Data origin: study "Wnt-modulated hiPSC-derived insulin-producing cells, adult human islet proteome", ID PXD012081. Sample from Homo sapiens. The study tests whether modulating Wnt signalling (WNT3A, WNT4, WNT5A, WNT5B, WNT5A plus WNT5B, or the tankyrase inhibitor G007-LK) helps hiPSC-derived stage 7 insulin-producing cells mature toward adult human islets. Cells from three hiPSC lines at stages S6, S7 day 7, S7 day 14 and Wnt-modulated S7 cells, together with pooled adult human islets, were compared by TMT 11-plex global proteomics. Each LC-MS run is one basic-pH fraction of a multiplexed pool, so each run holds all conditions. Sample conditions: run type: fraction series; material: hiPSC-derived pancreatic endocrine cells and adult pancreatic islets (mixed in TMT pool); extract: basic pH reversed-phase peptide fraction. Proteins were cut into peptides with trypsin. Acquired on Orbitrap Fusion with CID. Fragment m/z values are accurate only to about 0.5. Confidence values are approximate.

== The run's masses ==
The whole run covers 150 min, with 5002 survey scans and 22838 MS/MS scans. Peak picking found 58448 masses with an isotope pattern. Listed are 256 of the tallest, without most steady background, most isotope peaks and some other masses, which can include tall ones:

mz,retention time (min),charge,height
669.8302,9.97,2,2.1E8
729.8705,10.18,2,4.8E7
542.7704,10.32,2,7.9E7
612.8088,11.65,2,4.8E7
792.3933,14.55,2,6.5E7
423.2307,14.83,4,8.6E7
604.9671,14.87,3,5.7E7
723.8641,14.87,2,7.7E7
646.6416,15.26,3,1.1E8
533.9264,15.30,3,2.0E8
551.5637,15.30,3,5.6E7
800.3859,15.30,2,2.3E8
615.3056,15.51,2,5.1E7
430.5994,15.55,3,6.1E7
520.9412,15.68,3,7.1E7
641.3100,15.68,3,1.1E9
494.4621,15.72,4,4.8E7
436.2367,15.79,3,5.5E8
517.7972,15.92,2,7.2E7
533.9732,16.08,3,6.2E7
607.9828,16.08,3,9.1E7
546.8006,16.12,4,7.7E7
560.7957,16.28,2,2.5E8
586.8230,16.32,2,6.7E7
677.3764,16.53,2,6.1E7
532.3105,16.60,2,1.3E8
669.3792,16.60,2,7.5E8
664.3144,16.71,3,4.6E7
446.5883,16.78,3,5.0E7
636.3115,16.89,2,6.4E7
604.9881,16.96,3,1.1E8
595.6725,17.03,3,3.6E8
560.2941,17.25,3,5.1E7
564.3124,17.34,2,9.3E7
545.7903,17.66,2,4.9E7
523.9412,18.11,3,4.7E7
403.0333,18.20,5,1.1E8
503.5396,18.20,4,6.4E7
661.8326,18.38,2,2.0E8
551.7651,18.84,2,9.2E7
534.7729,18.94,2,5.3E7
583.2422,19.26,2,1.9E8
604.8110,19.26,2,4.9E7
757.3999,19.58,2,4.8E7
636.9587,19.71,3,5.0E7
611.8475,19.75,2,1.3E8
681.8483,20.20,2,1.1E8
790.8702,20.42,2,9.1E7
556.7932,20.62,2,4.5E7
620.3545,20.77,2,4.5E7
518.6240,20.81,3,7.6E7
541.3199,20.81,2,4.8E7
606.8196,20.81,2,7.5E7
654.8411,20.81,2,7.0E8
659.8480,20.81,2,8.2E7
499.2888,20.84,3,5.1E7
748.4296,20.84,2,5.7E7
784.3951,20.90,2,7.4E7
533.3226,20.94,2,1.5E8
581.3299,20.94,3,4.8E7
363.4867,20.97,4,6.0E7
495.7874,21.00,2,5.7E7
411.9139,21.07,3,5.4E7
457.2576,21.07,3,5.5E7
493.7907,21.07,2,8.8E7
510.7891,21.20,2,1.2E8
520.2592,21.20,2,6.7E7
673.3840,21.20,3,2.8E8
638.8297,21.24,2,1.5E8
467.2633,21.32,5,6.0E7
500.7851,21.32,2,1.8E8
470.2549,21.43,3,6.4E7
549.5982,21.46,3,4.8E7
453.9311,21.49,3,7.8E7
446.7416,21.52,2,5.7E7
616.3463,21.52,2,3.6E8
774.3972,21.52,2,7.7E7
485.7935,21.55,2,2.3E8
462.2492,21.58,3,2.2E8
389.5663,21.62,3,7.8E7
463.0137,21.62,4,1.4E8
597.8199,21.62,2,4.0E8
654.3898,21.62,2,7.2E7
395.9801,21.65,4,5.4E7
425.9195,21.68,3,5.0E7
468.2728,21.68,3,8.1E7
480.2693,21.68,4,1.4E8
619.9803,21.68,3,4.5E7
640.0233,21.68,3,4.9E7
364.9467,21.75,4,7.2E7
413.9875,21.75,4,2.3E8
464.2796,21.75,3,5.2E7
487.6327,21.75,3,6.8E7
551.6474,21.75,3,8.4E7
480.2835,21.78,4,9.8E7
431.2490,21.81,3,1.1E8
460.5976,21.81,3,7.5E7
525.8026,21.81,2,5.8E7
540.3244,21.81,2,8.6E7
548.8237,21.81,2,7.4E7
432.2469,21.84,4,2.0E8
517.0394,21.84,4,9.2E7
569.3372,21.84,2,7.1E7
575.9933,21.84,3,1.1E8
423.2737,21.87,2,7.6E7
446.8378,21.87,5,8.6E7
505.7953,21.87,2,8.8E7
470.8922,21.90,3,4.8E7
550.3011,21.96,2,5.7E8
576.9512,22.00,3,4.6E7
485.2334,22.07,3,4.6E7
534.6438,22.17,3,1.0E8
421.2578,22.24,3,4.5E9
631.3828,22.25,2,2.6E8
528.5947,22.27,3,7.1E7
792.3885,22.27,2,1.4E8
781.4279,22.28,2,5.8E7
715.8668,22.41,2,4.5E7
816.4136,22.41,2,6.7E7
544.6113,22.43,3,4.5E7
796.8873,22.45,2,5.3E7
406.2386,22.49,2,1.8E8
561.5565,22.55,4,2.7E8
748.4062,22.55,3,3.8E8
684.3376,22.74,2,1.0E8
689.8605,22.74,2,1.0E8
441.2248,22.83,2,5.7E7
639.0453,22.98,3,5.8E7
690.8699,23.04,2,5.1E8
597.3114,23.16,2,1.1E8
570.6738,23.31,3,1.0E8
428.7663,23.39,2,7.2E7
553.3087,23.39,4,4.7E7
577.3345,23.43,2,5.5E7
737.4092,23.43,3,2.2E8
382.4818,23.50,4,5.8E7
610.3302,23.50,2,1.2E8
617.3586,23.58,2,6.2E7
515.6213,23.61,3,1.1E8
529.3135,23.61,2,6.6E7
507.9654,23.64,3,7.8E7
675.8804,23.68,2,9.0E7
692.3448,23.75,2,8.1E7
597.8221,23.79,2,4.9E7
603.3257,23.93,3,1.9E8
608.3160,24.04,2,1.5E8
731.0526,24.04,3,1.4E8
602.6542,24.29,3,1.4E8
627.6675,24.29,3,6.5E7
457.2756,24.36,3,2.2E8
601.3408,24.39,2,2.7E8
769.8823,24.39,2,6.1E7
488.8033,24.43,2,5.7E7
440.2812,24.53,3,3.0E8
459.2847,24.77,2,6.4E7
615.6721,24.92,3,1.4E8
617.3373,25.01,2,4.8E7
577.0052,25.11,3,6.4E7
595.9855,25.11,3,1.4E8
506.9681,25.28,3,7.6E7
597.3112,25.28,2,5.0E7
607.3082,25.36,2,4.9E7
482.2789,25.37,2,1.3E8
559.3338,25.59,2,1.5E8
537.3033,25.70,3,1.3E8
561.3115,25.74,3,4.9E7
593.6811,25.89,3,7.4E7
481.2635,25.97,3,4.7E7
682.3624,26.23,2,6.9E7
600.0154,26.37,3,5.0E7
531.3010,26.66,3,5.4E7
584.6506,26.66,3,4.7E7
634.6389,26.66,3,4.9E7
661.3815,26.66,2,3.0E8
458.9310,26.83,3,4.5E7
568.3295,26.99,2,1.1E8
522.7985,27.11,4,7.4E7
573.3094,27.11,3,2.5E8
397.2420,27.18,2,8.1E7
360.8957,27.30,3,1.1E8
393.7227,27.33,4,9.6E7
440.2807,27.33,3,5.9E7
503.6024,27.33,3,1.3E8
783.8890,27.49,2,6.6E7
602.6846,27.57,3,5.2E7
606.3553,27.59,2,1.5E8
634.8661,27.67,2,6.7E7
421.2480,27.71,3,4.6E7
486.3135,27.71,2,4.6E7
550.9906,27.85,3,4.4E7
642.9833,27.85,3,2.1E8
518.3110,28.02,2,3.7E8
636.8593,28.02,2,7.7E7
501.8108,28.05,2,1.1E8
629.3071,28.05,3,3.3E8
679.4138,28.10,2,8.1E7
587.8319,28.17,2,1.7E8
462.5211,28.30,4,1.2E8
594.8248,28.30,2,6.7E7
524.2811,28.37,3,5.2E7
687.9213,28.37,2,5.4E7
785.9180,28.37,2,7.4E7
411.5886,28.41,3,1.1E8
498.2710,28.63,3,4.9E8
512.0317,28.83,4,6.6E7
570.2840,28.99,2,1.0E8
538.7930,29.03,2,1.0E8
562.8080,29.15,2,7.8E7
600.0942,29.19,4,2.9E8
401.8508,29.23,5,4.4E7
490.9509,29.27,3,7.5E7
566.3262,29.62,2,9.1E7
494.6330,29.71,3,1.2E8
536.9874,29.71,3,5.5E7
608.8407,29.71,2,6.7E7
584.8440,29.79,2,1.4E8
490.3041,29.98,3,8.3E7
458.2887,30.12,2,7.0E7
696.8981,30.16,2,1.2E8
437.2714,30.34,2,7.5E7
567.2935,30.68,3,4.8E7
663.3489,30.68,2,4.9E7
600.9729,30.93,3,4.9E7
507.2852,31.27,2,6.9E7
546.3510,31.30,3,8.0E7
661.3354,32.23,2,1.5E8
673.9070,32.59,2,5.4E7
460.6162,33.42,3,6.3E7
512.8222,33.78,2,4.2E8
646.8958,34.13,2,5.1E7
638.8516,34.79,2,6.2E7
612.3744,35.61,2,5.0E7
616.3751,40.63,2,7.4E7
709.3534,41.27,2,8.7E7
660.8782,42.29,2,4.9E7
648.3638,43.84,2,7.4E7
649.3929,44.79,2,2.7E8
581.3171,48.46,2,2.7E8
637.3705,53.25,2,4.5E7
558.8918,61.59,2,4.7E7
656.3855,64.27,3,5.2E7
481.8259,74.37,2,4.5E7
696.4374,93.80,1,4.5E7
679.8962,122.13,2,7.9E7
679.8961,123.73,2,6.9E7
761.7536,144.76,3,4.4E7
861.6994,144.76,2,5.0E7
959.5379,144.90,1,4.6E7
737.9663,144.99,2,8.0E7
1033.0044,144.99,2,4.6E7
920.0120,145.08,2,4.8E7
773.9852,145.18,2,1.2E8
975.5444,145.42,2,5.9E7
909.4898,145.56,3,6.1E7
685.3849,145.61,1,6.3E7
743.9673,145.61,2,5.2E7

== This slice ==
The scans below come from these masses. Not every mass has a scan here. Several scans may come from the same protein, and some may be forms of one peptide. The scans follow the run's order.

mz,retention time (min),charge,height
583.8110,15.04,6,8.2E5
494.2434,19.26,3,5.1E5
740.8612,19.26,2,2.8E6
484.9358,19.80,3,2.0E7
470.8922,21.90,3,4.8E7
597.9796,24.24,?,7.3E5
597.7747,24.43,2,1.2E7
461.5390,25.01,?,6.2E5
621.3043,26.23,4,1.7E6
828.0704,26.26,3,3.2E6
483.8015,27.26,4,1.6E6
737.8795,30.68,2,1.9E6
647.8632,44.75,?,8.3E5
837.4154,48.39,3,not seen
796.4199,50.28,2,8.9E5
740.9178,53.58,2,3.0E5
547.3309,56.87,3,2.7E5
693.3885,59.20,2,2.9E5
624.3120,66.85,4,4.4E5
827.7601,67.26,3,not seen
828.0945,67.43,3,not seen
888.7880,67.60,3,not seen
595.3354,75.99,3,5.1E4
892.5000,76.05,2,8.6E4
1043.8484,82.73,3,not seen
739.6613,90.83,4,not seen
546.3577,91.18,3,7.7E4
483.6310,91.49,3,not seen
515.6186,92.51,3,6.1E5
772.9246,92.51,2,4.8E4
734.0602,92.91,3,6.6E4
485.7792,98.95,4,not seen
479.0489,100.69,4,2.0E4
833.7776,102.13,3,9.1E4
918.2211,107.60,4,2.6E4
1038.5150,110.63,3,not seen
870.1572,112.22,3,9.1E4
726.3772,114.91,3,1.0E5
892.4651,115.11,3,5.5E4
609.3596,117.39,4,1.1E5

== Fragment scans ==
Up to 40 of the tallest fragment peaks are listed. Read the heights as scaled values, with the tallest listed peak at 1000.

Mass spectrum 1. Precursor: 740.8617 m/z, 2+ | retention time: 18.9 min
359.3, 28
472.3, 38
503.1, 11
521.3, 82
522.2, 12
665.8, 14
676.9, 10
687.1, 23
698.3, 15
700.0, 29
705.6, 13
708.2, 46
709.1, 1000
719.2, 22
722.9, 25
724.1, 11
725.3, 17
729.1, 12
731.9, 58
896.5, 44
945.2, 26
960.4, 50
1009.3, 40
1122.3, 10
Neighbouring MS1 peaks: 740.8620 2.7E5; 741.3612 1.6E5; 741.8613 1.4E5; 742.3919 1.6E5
Peptide call: (tmt)-ELPEM(ox)DATSSR
Confidence: 0.90
Protein: C-Jun-amino-terminal kinase-interacting protein 3 (MAPK8IP3, Q9UPT6)
Peak identities: b1 at 359.3 | b2 at 472.3 | y5 at 521.3 | y5 13C at 522.2 | b4 at 698.3 | prec-H2O++ at 731.9 | b6 at 960.4 | y9 at 1009.3

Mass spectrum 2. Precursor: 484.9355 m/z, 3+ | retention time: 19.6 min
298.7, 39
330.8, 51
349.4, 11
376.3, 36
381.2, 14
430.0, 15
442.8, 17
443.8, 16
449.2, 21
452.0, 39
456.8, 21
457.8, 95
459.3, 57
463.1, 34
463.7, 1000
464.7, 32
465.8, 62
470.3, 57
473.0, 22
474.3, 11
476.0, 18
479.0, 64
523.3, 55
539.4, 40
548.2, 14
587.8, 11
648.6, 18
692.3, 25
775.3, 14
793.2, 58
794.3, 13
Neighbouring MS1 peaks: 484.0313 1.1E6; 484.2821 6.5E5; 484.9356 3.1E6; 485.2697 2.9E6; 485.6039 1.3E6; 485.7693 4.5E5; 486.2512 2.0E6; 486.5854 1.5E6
Peptide call: (tmt)-EIGYTHM(ox)K(tmt)
Confidence: 0.99
Protein: Replication factor C subunit 2 (RFC2, P35250)
Peak identities: y3++ at 330.8 | y1 at 376.3 | b6++ at 465.8 | y2 at 523.3 | b4 at 692.3 | b5 at 793.2 | b5 13C at 794.3

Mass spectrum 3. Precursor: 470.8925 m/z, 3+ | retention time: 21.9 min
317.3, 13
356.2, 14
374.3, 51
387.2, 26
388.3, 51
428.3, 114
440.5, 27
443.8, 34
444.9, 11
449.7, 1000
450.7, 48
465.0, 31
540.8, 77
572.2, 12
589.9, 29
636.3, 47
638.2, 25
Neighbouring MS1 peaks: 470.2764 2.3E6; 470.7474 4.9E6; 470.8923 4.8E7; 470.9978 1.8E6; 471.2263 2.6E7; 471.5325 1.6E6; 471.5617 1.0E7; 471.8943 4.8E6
Peptide call: (tmt)-M(ox)GGFHWM(ox)QR
Confidence: 0.90
Protein: Transcription elongation factor A protein-like 3 (TCEAL3, Q969E4) (or a close relative)
Peak identities: y5++ at 387.2 | b5++ at 388.3 | prec-H2O+++ at 465.0 | y4 at 636.3 | b4 at 638.2

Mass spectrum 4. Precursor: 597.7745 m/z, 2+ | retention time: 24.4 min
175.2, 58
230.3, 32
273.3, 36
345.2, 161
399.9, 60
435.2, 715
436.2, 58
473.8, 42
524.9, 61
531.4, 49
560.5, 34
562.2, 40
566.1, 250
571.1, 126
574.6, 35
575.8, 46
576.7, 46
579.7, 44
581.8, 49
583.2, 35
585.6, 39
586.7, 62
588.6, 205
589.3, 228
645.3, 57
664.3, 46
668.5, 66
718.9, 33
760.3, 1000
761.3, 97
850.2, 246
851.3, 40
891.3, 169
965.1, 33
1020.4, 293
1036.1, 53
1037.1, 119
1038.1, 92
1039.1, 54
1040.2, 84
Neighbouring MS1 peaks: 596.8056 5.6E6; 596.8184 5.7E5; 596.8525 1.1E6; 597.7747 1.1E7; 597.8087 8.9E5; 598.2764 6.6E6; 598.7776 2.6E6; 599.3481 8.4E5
Peptide call: (tmt)-DWNDMER
Confidence: 0.99
Protein: Alpha-centractin (ACTR1A, P61163) (or a close relative)
Peak identities: y1 at 175.2 | b1 at 345.2 | y3 at 435.2 | y3 13C at 436.2 | b2 at 531.4 | prec-H2O++ at 588.6 | b3 at 645.3 | y5 at 664.3 | b4 at 760.3 | b4 13C at 761.3 | y6 at 850.2 | y6 13C at 851.3 | b5 at 891.3 | b6 at 1020.4

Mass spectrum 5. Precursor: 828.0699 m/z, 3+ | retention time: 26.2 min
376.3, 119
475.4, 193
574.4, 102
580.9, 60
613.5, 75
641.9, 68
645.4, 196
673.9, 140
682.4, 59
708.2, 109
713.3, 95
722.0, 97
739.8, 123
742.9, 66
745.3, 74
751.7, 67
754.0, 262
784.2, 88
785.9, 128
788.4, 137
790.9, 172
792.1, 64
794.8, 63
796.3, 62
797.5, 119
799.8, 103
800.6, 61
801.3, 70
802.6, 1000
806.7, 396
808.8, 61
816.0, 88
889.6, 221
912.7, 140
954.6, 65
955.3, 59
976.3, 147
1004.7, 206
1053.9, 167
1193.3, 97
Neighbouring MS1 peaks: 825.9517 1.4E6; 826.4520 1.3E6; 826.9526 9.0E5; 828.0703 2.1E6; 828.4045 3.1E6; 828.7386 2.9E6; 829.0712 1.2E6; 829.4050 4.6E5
Peptide call: (tmt)-AM(ox)HQAQTM(ox)EGC(cam)SSPMVVK(tmt)
Confidence: 0.99
Protein: CUGBP Elav-like family member 1 (CELF1, Q92879)
Peak identities: y1 at 376.3 | y2 at 475.4 | y3 at 574.4 | b8++ at 580.9 | b9++ at 645.4 | b10++ at 673.9 | b4 at 713.3 | b11++ at 754.0 | b5 at 784.2 | y12++ at 785.9 | b12-H2O++ at 788.4 | b12++ at 797.5 | y5 at 802.6 | y6 or b14++ at 889.6 | b6 at 912.7 | b15++ at 955.3 | b16++ at 1004.7 | b17++ at 1053.9

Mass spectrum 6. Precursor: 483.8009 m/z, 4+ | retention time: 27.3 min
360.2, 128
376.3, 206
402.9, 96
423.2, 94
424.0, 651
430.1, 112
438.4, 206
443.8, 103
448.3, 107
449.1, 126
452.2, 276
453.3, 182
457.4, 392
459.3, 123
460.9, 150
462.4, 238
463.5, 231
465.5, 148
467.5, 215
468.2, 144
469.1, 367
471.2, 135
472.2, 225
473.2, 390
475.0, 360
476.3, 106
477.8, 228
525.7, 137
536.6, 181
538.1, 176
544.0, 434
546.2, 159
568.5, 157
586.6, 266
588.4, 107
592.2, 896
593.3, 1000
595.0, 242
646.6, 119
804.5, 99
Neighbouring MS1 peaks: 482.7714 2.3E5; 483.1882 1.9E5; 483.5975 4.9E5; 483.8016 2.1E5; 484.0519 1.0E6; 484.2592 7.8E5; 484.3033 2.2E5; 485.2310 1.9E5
Peptide call: (tmt)-QRTENIDIK(tmt)K(tmt)
Confidence: 0.35
Protein: Geranylgeranyl pyrophosphate synthase (GGPS1, O95749), if the peptide is right
Peak identities: y1 at 376.3 | y3++ at 424.0 | y5++ at 538.1 | b7++ at 544.0 | y6++ at 595.0

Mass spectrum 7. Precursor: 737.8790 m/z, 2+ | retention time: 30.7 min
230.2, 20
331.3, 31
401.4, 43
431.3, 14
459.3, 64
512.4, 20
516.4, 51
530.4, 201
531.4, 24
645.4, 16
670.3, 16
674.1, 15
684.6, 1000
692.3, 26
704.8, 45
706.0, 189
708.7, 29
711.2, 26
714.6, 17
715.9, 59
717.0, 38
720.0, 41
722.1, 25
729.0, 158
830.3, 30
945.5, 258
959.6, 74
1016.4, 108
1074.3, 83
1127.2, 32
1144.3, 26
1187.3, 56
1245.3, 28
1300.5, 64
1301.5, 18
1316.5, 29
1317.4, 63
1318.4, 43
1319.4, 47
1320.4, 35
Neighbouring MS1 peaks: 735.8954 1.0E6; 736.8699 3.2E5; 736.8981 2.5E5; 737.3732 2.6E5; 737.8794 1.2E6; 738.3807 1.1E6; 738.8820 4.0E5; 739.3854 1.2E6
Peptide call: (tmt)-TQGPGC(cam)DELLR
Confidence: 0.99
Protein: Zinc finger FYVE domain-containing protein 26 (ZFYVE26, Q68DK2)
Peak identities: b1 at 331.3 | y3 at 401.4 | a2 at 431.3 | b2 at 459.3 | y4-H2O at 512.4 | b3 at 516.4 | y4 at 530.4 | y4 13C at 531.4 | y5 at 645.4 | b5 at 670.3 | prec-H2O++ at 729.0 | b6 at 830.3 | b7 at 945.5 | y8 at 959.6 | y9 at 1016.4 | b8 at 1074.3

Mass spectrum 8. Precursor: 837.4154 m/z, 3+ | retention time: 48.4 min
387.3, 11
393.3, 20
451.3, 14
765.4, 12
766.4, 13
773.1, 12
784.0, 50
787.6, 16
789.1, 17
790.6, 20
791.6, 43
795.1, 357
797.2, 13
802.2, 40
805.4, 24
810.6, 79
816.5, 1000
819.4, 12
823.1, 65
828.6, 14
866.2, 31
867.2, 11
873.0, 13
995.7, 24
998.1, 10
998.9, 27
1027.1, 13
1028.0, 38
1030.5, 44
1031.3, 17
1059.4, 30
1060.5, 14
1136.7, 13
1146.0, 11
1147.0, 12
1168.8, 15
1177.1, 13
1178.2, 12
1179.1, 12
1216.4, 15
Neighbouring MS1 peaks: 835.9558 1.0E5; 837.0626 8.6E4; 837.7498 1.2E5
Peptide call: (tmt)-YPM(ox)EHGIVK(tmt)DWNDM(ox)ER
Confidence: 0.90
Protein: Alpha-centractin (ACTR1A, P61163)
Peak identities: b10++ at 823.1 | y6 at 866.2 | y6 13C at 867.2 | b13++ at 1030.5 | y15++ at 1059.4

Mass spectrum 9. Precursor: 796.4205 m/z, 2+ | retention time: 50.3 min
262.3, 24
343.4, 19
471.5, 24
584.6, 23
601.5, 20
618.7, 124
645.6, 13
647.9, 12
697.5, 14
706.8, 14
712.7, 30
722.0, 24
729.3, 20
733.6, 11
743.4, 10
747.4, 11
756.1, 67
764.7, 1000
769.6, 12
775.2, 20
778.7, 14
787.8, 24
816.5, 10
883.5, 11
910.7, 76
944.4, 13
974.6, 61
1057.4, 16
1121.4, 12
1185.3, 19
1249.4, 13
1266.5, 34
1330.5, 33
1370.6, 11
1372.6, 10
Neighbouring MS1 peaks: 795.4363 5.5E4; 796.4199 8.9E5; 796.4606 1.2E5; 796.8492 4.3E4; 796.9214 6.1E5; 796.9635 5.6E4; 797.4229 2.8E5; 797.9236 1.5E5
Peptide call: (tmt)-LQLQM(ox)DNLESR
Confidence: 0.99
Protein: Plexin-A1 (PLXNA1, Q9UIW2) (or a close relative)
Peak identities: y2 at 262.3 | b2 at 471.5 | b3 at 584.6 | y5-NH3 at 601.5 | y5 at 618.7 | b4 at 712.7 | prec-H2O++ at 787.8 | b6 at 974.6

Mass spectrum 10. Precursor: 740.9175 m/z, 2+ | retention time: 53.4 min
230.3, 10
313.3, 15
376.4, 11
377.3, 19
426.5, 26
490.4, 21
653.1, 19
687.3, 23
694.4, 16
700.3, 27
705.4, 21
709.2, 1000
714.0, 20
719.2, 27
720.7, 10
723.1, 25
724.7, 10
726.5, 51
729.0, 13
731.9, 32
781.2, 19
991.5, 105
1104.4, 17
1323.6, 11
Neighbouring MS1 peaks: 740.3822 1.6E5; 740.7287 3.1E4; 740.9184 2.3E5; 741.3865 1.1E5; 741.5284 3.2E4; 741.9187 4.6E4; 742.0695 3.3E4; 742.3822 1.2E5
Peptide call: (tmt)-M(ox)LPISGTC(cam)K(tmt)
Confidence: 0.90
Protein: THUMP domain-containing protein 1 (THUMPD1, Q9NXG2)
Peak identities: b2 at 490.4 | b4 at 700.3 | prec-H2O++ at 731.9 | y7 at 991.5

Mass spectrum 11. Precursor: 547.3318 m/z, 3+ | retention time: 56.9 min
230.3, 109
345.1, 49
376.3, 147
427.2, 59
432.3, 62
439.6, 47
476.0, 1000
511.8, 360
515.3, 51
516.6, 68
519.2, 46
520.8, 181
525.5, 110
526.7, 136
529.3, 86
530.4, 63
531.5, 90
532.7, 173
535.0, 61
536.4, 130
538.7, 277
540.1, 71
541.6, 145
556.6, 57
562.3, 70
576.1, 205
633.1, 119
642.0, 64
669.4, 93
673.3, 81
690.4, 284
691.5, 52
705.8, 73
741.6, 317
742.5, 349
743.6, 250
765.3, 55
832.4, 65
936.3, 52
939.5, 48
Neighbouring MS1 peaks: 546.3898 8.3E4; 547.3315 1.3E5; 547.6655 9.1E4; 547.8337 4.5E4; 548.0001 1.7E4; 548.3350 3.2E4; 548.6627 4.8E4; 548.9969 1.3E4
Peptide call: (tmt)-K(tmt)TFDQWK(tmt)
Confidence: 0.95
Protein: Dynamin-like GTPase OPA1, mitochondrial (OPA1, O60313)
Peak identities: y1 at 376.3 | b4++ at 476.0 | b5++ at 540.1 | prec-H2O+++ at 541.6 | y2 at 562.3 | b6++ at 633.1 | y3-NH3 at 673.3 | y3 at 690.4 | y3 13C at 691.5

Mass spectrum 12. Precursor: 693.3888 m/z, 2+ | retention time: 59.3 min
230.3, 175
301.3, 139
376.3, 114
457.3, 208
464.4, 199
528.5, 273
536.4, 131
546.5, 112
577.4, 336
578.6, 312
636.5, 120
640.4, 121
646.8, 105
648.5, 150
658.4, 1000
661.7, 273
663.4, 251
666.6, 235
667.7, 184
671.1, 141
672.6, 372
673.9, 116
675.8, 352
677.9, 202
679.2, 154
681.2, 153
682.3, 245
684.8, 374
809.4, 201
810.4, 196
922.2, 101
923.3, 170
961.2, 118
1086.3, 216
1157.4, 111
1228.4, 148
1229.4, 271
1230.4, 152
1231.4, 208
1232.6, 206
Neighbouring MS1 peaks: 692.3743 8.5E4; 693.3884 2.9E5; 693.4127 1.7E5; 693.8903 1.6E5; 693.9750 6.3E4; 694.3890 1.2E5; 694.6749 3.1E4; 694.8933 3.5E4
Peptide call: (tmt)-AYLIC(cam)C(cam)K(tmt)
Confidence: 0.98
Protein: Zinc finger FYVE domain-containing protein 26 (ZFYVE26, Q68DK2)
Peak identities: b1 at 301.3 | y1 at 376.3 | b2 at 464.4 | y2 at 536.4 | b3 at 577.4 | b4-H2O at 672.6 | prec-H2O++ at 684.8 | y4 at 809.4

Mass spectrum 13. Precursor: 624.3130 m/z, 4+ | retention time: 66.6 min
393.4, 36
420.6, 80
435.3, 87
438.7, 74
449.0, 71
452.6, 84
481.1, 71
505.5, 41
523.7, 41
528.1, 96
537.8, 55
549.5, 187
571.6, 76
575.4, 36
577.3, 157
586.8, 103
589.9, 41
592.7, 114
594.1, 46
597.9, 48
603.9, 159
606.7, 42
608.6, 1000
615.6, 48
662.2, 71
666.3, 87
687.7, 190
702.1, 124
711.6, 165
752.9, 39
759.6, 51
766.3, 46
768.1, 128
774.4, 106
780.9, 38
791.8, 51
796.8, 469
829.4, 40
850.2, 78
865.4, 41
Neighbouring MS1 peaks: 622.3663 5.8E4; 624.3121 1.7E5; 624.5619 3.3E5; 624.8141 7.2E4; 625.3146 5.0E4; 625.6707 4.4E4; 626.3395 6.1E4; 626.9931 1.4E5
Peptide call: (tmt)-YPM(ox)EHGIVK(tmt)DWNDMER
Confidence: 0.95
Protein: Alpha-centractin (ACTR1A, P61163)
Peak identities: b1 at 393.4 | y3 at 435.3 | b5++ at 452.6 | y12+++ at 577.3 | b8++ at 586.8 | b13+++ at 687.7 | y9++ at 711.6 | b4 at 766.3 | y10++ at 768.1 | b15+++ at 774.4 | y11++ at 796.8 | y6 at 850.2

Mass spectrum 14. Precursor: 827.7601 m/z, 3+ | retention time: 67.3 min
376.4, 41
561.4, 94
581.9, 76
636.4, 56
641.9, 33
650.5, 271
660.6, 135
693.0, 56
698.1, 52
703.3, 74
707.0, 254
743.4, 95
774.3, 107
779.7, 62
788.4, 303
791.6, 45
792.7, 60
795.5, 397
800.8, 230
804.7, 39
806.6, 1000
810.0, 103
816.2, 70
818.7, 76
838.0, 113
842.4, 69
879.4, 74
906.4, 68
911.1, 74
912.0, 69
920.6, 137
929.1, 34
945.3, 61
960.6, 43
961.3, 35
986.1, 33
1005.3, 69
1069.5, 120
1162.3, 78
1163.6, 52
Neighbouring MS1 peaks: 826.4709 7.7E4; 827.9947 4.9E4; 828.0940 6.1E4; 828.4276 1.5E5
Peptide call: (tmt)-DRSDC(cam)LGEHLYVM(ox)VNAK(tmt)
Confidence: 0.99
Protein: Methylosome subunit pICln (CLNS1A, P54105)
Peak identities: y1 at 376.4 | y3 at 561.4 | b8++ at 581.9 | b9++ at 650.5 | y9++ or y4 at 660.6 | b4 at 703.3 | b10++ at 707.0 | b11++ at 788.4 | y12-H2O++ at 800.8 | y12++ at 810.0 | b12++ at 838.0 | y6 at 906.4 | b14++ at 961.3 | y7 at 1069.5

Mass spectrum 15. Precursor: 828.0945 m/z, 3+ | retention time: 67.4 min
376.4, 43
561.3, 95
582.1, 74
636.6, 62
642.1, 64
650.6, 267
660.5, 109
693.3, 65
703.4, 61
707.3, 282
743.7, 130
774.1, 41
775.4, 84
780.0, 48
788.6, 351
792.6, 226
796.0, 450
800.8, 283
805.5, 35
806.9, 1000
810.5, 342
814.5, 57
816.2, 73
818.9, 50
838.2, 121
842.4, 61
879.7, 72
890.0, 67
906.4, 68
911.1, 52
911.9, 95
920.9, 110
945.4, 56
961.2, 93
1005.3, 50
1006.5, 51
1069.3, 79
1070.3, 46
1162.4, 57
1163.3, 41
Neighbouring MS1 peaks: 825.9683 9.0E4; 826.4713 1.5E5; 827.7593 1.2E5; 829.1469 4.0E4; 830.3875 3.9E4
Peptide call: (tmt)-DRSDC(cam)LGEHLYVM(ox)VNAK(tmt) as its M+1 isotope
Confidence: 0.99
Protein: Methylosome subunit pICln (CLNS1A, P54105)
Peak identities: y1 at 376.4 | y3 at 561.3 | b9++ at 650.6 | y4 or y9++ at 660.5 | b4 at 703.4 | b10++ or y16-H2O+++ at 707.3 | b11++ at 788.6 | b12++ at 838.2 | y13++ at 890.0 | y6 at 906.4 | b14++ at 961.2 | b8 at 1162.4 | b8 13C at 1163.3

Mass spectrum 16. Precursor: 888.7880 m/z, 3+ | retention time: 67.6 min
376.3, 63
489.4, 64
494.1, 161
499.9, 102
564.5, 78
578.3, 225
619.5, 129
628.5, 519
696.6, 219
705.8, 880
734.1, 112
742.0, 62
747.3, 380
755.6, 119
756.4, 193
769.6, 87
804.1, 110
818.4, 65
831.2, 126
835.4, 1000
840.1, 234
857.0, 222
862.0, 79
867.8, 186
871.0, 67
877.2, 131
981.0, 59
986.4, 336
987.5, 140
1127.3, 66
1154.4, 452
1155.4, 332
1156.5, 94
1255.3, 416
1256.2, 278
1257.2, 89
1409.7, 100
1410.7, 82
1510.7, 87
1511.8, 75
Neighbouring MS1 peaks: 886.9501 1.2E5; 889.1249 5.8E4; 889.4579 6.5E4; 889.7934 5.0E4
Peptide call: (tmt)-GHSEEGGDEQPGTPAPALSELK(tmt)
Confidence: 0.99
Protein: E3 ubiquitin-protein ligase RNFT2 (RNFT2, Q96EX2)
Peak identities: y2 at 489.4 | y7++ or b3-NH3 at 494.1 | b8++ at 499.9 | b9++ at 564.5 | y10++ or b10++ at 628.5 | y12++ or b12++ at 705.8 | b13-NH3++ or b13-H2O++ at 747.3 | b13++ at 755.6 | y13++ at 769.6 | b14++ at 804.1 | y5 at 818.4 | b15-NH3++ or b15-H2O++ at 831.2 | b15++ at 840.1 | y7 at 986.4 | y7 13C at 987.5 | b9 at 1127.3 | y9 at 1154.4 | y9 13C at 1155.4 | b10 at 1255.3 | b10 13C at 1256.2 | y12 at 1409.7 | y12 13C at 1410.7 | b13 at 1510.7 | b13 13C at 1511.8

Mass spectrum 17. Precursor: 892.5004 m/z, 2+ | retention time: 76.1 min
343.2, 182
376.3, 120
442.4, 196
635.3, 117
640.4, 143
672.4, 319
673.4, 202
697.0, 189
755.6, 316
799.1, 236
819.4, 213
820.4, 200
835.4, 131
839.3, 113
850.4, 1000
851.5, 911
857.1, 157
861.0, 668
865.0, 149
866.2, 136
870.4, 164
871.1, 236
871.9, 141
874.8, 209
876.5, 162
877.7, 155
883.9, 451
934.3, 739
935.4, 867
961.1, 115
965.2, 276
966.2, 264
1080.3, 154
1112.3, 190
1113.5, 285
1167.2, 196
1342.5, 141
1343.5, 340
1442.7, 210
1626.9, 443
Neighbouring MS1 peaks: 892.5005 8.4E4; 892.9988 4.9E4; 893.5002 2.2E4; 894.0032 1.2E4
Peptide call: (tmt)-LVTEFN(deam)SQTSAK(tmt)
Confidence: 0.98
Protein: Protein disulfide-isomerase A2 (PDIA2, Q13087)
Peak identities: b1 at 343.2 | y1 at 376.3 | b2 at 442.4 | y4 at 635.3 | b4 at 672.4 | b5 at 819.4 | y6 at 850.4 | prec-H2O++ at 883.9 | b6 at 934.3 | y7 at 965.2 | y8 at 1112.3 | y10 at 1342.5

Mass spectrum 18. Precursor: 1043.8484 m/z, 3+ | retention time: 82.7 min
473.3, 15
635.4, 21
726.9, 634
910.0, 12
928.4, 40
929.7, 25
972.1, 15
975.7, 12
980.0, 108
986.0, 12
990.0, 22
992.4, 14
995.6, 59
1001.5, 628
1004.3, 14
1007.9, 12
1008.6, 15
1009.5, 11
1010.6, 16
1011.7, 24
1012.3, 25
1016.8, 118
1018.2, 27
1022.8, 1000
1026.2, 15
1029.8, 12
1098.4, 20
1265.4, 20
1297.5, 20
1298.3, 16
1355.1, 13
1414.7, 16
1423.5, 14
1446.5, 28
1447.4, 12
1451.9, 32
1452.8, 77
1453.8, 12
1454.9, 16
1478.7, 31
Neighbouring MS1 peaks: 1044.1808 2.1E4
Peptide call: (tmt)-QDMEQAM(diox)TSSEM(ox)ANSLGLPALK(tmt)DR
Confidence: 0.20
Other candidates: (tmt)-QDM(diox)EQAMTSSEM(ox)ANSLGLPALK(tmt)DR - 0.15
Protein: ADP-ribosylation factor-like protein 1 (ARL1, P40616), if the peptide is right
Peak identities (best match): y6 at 928.4 | b16++ at 1016.8 | y17++ at 1018.2

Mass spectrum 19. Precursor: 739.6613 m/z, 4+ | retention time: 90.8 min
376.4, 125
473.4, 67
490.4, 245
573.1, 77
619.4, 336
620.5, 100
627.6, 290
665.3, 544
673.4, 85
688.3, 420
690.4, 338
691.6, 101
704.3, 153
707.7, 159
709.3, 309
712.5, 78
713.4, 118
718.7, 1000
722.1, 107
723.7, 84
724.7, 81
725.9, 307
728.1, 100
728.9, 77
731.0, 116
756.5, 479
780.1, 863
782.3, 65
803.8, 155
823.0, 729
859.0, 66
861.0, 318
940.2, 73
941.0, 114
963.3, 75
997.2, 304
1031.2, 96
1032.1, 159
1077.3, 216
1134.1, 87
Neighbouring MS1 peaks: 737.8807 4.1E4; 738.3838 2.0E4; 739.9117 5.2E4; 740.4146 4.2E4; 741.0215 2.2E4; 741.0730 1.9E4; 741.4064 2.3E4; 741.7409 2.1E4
Peptide call: (tmt)-K(tmt)VDK(tmt)NDEAEYIC(cam)IAENK(tmt)
Confidence: 0.99
Protein: Neural cell adhesion molecule 1 (NCAM1, P13591)
Peak identities: y1 at 376.4 | y2-NH3 at 473.4 | y2 at 490.4 | b9+++ at 573.1 | y3 at 619.4 | b10+++ at 627.6 | b11+++ at 665.3 | y4-NH3 at 673.4 | y4 at 690.4 | b12+++ at 718.7 | b13+++ at 756.5 | b14+++ at 780.1 | b15+++ at 823.0 | b9++ at 859.0 | b16+++ at 861.0 | b10++ at 941.0 | b11++ at 997.2 | b12++ at 1077.3 | b13++ at 1134.1

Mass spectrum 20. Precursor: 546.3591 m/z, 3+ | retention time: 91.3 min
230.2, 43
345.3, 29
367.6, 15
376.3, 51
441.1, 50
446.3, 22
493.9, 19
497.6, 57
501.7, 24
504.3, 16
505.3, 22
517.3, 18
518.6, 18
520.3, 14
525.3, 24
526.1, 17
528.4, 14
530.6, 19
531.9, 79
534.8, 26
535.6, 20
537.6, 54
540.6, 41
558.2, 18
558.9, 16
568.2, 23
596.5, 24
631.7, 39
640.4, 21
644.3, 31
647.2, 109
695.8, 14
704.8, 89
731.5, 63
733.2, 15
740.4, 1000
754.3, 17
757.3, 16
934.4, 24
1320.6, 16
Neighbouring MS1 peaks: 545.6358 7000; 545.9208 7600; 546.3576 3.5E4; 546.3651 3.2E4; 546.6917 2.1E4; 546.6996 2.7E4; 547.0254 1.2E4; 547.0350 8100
Peptide call: (tmt)-DTVVLFK(tmt)K(tmt)
Confidence: 0.98
Protein: Protein disulfide-isomerase A2 (PDIA2, Q13087)
Peak identities: b1 at 345.3 | y1 at 376.3 | y3++ at 441.1 | b2 at 446.3 | y4++ at 497.6 | prec-H2O+++ at 540.6 | y6++ at 596.5 | b7++ at 631.7 | b4 at 644.3 | y7++ at 647.2

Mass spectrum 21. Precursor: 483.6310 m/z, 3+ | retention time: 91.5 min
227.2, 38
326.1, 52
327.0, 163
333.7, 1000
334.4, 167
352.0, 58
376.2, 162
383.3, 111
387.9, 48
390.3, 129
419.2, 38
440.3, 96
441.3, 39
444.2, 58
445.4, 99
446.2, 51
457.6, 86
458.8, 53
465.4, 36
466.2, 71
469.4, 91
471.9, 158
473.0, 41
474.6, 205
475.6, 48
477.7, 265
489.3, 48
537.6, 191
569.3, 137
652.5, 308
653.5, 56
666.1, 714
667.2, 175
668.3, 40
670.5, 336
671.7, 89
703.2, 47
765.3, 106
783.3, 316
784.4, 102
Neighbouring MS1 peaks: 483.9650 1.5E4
Peptide call: (tmt)-ILLTLPEQHR
Confidence: 0.90
Protein: Zinc finger FYVE domain-containing protein 26 (ZFYVE26, Q68DK2)
Peak identities: y5++ at 333.7 | b5-H2O++ at 383.3 | y6++ at 390.3 | y3 at 440.3 | y3 13C at 441.3 | prec-H2O+++ at 477.7 | b4-H2O at 652.5 | b4-H2O 13C at 653.5 | y5 at 666.1 | y5 13C at 667.2 | b4 at 670.5 | b5 at 783.3 | b5 13C at 784.4

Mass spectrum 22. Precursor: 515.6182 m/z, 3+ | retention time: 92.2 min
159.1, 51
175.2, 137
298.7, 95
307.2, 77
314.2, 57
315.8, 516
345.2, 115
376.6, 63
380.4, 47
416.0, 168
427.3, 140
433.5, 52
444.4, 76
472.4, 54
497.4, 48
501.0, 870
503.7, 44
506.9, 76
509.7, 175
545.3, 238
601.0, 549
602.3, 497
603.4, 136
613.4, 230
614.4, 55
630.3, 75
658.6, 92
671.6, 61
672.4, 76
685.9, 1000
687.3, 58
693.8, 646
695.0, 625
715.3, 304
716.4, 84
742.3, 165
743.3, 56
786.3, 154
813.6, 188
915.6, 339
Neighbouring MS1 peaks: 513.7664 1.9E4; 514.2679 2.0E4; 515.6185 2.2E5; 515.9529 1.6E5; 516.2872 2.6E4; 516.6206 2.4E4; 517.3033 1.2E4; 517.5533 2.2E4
Peptide call: (tmt)-DAEGIAEWLRR
Confidence: 0.99
Protein: Protein disulfide-isomerase A2 (PDIA2, Q13087)
Peak identities: imm(W) at 159.1 | y1 at 175.2 | y2-NH3 at 314.2 | y4++ at 315.8 | b1 at 345.2 | y5++ at 380.4 | y6++ at 416.0 | y3-NH3 at 427.3 | y3 at 444.4 | y7++ at 472.4 | y8++ at 501.0 | prec-H2O+++ at 509.7 | b3 at 545.3 | y10++ at 601.0 | b4 at 602.3 | b4 13C at 603.4 | y4-NH3 at 613.4 | y4-NH3 13C at 614.4 | y4 at 630.3 | b10++ at 685.9 | b5 at 715.3 | b5 13C at 716.4 | b6 at 786.3 | b7 at 915.6

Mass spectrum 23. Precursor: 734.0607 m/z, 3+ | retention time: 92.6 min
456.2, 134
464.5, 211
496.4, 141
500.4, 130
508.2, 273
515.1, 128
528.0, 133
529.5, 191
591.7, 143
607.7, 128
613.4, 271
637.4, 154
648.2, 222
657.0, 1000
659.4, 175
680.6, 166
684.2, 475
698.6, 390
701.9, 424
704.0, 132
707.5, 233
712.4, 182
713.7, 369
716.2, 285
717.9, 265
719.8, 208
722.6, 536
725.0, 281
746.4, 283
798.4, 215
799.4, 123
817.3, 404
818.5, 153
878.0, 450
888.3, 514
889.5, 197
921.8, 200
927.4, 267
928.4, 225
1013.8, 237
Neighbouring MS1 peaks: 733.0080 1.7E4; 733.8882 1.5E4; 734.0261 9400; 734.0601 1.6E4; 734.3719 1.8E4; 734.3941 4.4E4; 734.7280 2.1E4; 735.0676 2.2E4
Peptide call: (tmt)-AAQIANETGNLAASYHLAR
Confidence: 0.99
Protein: Intraflagellar transport protein 140 homolog (IFT140, Q96RY7)
Peak identities: y4 at 496.4 | b4 at 613.4 | y12++ at 637.4 | b11++ at 657.0 | y5 at 659.4 | b5 at 684.2 | y13++ at 701.9 | y6 at 746.4 | b6 at 798.4 | b6 13C at 799.4 | y7 at 817.3 | y8 at 888.3 | y8 13C at 889.5 | b16++ at 921.8 | b7 at 927.4 | b18++ at 1013.8

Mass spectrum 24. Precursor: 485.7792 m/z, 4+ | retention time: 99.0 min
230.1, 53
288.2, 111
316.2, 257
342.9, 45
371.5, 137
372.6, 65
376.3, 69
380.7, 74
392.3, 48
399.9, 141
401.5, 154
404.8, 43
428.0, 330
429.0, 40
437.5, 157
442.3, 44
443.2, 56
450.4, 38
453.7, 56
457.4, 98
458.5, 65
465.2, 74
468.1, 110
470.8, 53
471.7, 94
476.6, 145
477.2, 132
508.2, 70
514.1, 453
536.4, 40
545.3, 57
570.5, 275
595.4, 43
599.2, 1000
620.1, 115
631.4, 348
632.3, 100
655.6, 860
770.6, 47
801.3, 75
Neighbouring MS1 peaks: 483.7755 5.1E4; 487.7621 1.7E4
Peptide call: (tmt)-FRHENIIGIN(deam)DIIR
Confidence: 0.85
Protein: Mitogen-activated protein kinase 1 (MAPK1, P28482)
Peak identities: y2 at 288.2 | y5++ at 316.2 | b8+++ at 399.9 | y7++ or y3 at 401.5 | b9+++ at 437.5 | b5++ at 457.4 | b7++ at 570.5 | b8++ at 599.2 | y5 at 631.4 | y5 13C at 632.3 | b9++ at 655.6 | b11++ at 770.6

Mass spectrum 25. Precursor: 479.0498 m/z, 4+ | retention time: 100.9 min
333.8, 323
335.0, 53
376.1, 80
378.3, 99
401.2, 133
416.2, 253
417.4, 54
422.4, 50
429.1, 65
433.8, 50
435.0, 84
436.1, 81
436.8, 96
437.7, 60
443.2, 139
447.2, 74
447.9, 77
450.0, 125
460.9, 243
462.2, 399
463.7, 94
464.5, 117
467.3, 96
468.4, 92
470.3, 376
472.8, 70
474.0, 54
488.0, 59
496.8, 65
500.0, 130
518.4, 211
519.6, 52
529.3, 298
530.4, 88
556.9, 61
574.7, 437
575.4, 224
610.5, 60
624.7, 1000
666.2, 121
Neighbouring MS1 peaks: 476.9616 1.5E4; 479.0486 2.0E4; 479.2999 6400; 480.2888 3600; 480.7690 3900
Peptide call: (tmt)-VK(tmt)DAYLVHLIQR
Confidence: 0.98
Protein: Probable ATP-dependent RNA helicase DDX49 (DDX49, Q9Y6V7)
Peak identities: y5++ at 333.8 | b3++ at 401.2 | y3 at 416.2 | b4++ at 436.8 | b8+++ at 462.2 | b5++ at 518.4 | y4 at 529.3 | y4 13C at 530.4 | y9++ at 556.9 | b6++ at 574.7 | b7++ at 624.7 | y5 at 666.2

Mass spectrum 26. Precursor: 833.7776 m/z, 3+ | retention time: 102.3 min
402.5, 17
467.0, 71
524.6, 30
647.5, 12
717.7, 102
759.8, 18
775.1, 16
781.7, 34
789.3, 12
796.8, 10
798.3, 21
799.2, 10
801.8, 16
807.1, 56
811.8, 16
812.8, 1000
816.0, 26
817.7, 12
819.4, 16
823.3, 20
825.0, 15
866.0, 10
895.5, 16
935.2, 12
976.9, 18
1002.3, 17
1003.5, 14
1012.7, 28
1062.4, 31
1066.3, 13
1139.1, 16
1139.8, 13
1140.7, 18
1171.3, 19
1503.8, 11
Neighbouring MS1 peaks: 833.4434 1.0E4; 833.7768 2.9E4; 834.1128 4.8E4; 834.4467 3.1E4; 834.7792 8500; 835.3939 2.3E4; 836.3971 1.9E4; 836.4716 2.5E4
Peptide call: (tmt)-M(ox)VAYLQDSALDDERLASK(tmt)
Confidence: 0.99
Protein: GRB10-interacting GYF protein 2 (GIGYF2, Q6Y7W6)
Peak identities: y6++ at 467.0 | y7++ at 524.6 | y11++ at 717.7 | b5 at 823.3 | y16++ at 1012.7

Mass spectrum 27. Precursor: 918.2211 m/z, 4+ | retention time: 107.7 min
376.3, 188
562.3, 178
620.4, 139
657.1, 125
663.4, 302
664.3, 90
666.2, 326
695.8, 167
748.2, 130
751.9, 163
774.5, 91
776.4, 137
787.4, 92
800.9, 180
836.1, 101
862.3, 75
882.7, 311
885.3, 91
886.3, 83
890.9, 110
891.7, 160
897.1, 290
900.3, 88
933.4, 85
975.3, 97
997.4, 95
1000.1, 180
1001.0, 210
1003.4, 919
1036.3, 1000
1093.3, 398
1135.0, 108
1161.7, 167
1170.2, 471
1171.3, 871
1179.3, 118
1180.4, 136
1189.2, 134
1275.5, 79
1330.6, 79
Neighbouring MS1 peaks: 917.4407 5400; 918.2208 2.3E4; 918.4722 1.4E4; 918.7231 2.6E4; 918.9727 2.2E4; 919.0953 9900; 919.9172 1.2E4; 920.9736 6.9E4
Peptide call: (tmt)-M(ox)PTFESEETK(tmt)DTEAPTAPQNSQLTWK(tmt)
Confidence: 0.90
Protein: Striatin-3 (STRN3, Q13033)
Peak identities: y1 at 376.3 | y2 at 562.3 | y3 at 663.4 | y3 13C at 664.3 | y9++ at 666.2 | y11++ at 751.9 | y4 at 776.4 | y13++ at 836.1 | b11++ at 885.3 | y14++ at 900.3 | b13++ at 1001.0 | b14++ at 1036.3 | b16++ at 1135.0 | b17-H2O++ at 1161.7 | y9 at 1330.6

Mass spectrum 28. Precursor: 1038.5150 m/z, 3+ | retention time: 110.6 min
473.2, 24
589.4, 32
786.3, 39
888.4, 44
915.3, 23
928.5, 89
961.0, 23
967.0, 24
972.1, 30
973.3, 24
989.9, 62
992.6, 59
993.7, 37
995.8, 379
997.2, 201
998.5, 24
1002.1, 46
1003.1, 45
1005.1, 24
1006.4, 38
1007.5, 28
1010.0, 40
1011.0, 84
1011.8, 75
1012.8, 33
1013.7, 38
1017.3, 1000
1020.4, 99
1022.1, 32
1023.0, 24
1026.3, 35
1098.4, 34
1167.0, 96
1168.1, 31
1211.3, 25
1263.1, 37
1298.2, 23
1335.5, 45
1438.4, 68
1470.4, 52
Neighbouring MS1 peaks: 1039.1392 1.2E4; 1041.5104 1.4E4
Peptide call: (tmt)-QDM(ox)EQAM(ox)TSSEMANSLGLPALK(tmt)DR
Confidence: 0.45
Other candidates: (tmt)-QDMEQAM(ox)TSSEM(ox)ANSLGLPALK(tmt)DR - 0.30; (tmt)-QDM(ox)EQAMTSSEM(ox)ANSLGLPALK(tmt)DR - 0.15
Protein: ADP-ribosylation factor-like protein 1 (ARL1, P40616)
Peak identities (best match): b2 at 473.2 | y6 at 928.5 | y17++ at 1010.0 | b23++ at 1470.4

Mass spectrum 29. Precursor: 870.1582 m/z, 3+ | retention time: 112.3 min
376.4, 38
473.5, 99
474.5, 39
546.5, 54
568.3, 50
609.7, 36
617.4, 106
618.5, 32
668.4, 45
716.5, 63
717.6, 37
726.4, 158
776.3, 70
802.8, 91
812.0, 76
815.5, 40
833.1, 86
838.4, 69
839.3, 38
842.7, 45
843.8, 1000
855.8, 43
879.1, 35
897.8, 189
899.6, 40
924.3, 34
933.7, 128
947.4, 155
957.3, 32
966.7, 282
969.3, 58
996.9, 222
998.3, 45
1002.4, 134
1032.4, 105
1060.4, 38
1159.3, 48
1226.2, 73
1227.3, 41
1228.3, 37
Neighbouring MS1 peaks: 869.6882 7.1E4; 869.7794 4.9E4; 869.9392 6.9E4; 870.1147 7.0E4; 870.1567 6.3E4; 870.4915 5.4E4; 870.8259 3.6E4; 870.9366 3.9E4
Peptide call: (tmt)-GNTDNK(tmt)EYAVNEVVAGIK(tmt)
Confidence: 0.99
Protein: Mortality factor 4-like protein 1 (MORF4L1, Q9UBU8)
Peak identities: y1 at 376.4 | y3 at 546.5 | y4 or b4 at 617.4 | y5 at 716.5 | y5 13C at 717.6 | b9++ at 726.4 | b10++ at 776.3 | y6 at 815.5 | b11++ at 833.1 | b12++ at 897.8 | b13++ at 947.4 | y14++ or b14++ at 996.9 | b15++ at 1032.4

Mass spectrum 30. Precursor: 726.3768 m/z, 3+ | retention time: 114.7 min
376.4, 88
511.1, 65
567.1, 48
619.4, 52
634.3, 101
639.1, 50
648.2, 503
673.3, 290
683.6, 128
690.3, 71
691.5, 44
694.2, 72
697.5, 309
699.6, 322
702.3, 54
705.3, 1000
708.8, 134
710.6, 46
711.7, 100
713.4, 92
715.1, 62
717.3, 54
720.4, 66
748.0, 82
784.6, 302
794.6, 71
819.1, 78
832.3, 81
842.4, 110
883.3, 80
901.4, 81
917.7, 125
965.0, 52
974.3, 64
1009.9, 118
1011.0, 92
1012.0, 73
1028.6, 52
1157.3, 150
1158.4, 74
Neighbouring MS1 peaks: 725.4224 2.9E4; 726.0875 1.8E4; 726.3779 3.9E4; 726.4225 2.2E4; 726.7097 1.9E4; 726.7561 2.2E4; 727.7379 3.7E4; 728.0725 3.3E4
Peptide call: (tmt)-IELQEWEHVTC(cam)M(ox)K(tmt)
Confidence: 0.99
Protein: Cleavage and polyadenylation specificity factor subunit 1 (CPSF1, Q10570)
Peak identities: y1 at 376.4 | b8++ at 648.2 | y3 at 683.6 | b9++ at 697.5 | b4 at 713.4 | prec-H2O+++ at 720.4 | b10++ at 748.0 | y4 at 784.6 | b5 at 842.4 | y5 at 883.3 | b12++ at 901.4 | y12++ at 917.7 | b6 at 1028.6

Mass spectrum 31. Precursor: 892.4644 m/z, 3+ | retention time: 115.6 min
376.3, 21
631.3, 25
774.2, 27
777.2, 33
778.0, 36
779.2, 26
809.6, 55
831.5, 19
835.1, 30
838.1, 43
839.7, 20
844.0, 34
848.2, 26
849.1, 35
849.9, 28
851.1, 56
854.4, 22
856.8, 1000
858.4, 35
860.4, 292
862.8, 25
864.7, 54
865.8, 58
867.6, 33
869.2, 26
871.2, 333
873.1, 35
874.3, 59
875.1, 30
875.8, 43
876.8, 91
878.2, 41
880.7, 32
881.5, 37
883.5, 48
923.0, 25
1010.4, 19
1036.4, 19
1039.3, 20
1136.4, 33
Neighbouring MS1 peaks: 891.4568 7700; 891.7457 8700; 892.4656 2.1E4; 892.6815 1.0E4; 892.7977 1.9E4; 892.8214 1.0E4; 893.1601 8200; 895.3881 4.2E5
Peptide call: none found

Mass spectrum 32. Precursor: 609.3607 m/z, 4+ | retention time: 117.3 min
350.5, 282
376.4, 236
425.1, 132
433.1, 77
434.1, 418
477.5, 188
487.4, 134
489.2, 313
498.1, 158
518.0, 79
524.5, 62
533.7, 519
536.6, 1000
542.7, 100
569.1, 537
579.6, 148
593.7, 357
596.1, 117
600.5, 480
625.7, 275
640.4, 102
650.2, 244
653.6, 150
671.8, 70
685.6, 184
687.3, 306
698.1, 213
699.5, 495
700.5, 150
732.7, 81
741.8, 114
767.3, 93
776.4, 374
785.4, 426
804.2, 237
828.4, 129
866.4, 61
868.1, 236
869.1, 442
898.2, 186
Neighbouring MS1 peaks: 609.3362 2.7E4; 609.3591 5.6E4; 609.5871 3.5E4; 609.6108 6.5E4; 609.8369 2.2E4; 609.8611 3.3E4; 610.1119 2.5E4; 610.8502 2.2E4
Peptide call: (tmt)-QFSSADEAALK(tmt)EPIIK(tmt)
Confidence: 0.99
Protein: Methylcrotonoyl-CoA carboxylase beta chain, mitochondrial (MCCC2, Q9HCC0)
Peak identities: y4++ at 350.5 | y1 at 376.4 | y2 at 489.2 | b8++ at 533.7 | b9++ at 569.1 | b10++ at 625.7 | y7++ at 650.2 | y8++ at 685.6 | y4 at 699.5 | y4 13C at 700.5 | y10++ at 785.4 | b11++ at 804.2 | y5 at 828.4

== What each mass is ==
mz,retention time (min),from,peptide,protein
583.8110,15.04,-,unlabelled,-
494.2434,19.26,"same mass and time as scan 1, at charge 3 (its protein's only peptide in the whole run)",(tmt)-ELPEM(ox)DATSSR,MAPK8IP3 (rests on one peptide)
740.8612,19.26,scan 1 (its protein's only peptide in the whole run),(tmt)-ELPEM(ox)DATSSR,MAPK8IP3 (rests on one peptide)
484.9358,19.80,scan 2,(tmt)-EIGYTHM(ox)K(tmt),RFC2
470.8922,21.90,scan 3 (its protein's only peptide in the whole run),(tmt)-M(ox)GGFHWM(ox)QR,TCEAL3 (or a close relative) (rests on one peptide)
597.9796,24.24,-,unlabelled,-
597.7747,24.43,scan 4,(tmt)-DWNDMER,ACTR1A (or a close relative)
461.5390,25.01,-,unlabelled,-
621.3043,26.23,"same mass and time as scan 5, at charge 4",(tmt)-AM(ox)HQAQTM(ox)EGC(cam)SSPMVVK(tmt),CELF1
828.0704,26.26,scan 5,(tmt)-AM(ox)HQAQTM(ox)EGC(cam)SSPMVVK(tmt),CELF1
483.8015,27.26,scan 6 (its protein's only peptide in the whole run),(tmt)-QRTENIDIK(tmt)K(tmt) (only a guess),"GGPS1, if the peptide is right (rests on one peptide)"
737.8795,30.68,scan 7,(tmt)-TQGPGC(cam)DELLR,ZFYVE26
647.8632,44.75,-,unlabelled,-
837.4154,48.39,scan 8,(tmt)-YPM(ox)EHGIVK(tmt)DWNDM(ox)ER,ACTR1A
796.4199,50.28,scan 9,(tmt)-LQLQM(ox)DNLESR,PLXNA1 (or a close relative)
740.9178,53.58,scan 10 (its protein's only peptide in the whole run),(tmt)-M(ox)LPISGTC(cam)K(tmt),THUMPD1 (rests on one peptide)
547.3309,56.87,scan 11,(tmt)-K(tmt)TFDQWK(tmt),OPA1
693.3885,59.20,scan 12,(tmt)-AYLIC(cam)C(cam)K(tmt),ZFYVE26
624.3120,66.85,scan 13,(tmt)-YPM(ox)EHGIVK(tmt)DWNDMER,ACTR1A
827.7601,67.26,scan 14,(tmt)-DRSDC(cam)LGEHLYVM(ox)VNAK(tmt),CLNS1A
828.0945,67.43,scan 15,(tmt)-DRSDC(cam)LGEHLYVM(ox)VNAK(tmt) as its M+1 isotope,CLNS1A
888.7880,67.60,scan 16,(tmt)-GHSEEGGDEQPGTPAPALSELK(tmt),RNFT2
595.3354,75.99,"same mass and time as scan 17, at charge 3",(tmt)-LVTEFN(deam)SQTSAK(tmt),PDIA2
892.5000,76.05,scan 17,(tmt)-LVTEFN(deam)SQTSAK(tmt),PDIA2
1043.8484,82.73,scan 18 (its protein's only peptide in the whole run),(tmt)-QDMEQAM(diox)TSSEM(ox)ANSLGLPALK(tmt)DR (only a guess),"ARL1, if the peptide is right (rests on one peptide)"
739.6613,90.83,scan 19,(tmt)-K(tmt)VDK(tmt)NDEAEYIC(cam)IAENK(tmt),NCAM1
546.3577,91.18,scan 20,(tmt)-DTVVLFK(tmt)K(tmt),PDIA2
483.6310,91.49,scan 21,(tmt)-ILLTLPEQHR,ZFYVE26
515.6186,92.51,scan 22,(tmt)-DAEGIAEWLRR,PDIA2
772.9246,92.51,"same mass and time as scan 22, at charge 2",(tmt)-DAEGIAEWLRR,PDIA2
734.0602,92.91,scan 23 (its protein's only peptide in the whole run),(tmt)-AAQIANETGNLAASYHLAR,IFT140 (rests on one peptide)
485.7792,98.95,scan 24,(tmt)-FRHENIIGIN(deam)DIIR,MAPK1
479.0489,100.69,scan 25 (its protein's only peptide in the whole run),(tmt)-VK(tmt)DAYLVHLIQR,DDX49 (rests on one peptide)
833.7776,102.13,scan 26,(tmt)-M(ox)VAYLQDSALDDERLASK(tmt),GIGYF2
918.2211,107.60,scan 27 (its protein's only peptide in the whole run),(tmt)-M(ox)PTFESEETK(tmt)DTEAPTAPQNSQLTWK(tmt),STRN3 (rests on one peptide)
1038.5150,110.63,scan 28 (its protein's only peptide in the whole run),(tmt)-QDM(ox)EQAM(ox)TSSEMANSLGLPALK(tmt)DR (site uncertain),ARL1 (rests on one peptide)
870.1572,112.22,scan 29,(tmt)-GNTDNK(tmt)EYAVNEVVAGIK(tmt),MORF4L1
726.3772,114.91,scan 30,(tmt)-IELQEWEHVTC(cam)M(ox)K(tmt),CPSF1
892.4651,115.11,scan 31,unlabelled,-
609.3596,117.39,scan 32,(tmt)-QFSSADEAALK(tmt)EPIIK(tmt),MCCC2

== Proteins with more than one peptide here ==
- Scans 4, 8 and 13: 2 peptides of Alpha-centractin (ACTR1A, P61163). These scans cover residues 73-88 of its 376 residues. 1 of the peptides could also come from a close relative.
- Scans 7, 12 and 21: 3 peptides of Zinc finger FYVE domain-containing protein 26 (ZFYVE26, Q68DK2). These scans cover residues 393-403, 1659-1668 and 2475-2481 of its 2539 residues.
- Scans 17, 20 and 22: 3 peptides of Protein disulfide-isomerase A2 (PDIA2, Q13087). These scans cover residues 139-149, 219-226 and 258-269 of its 525 residues.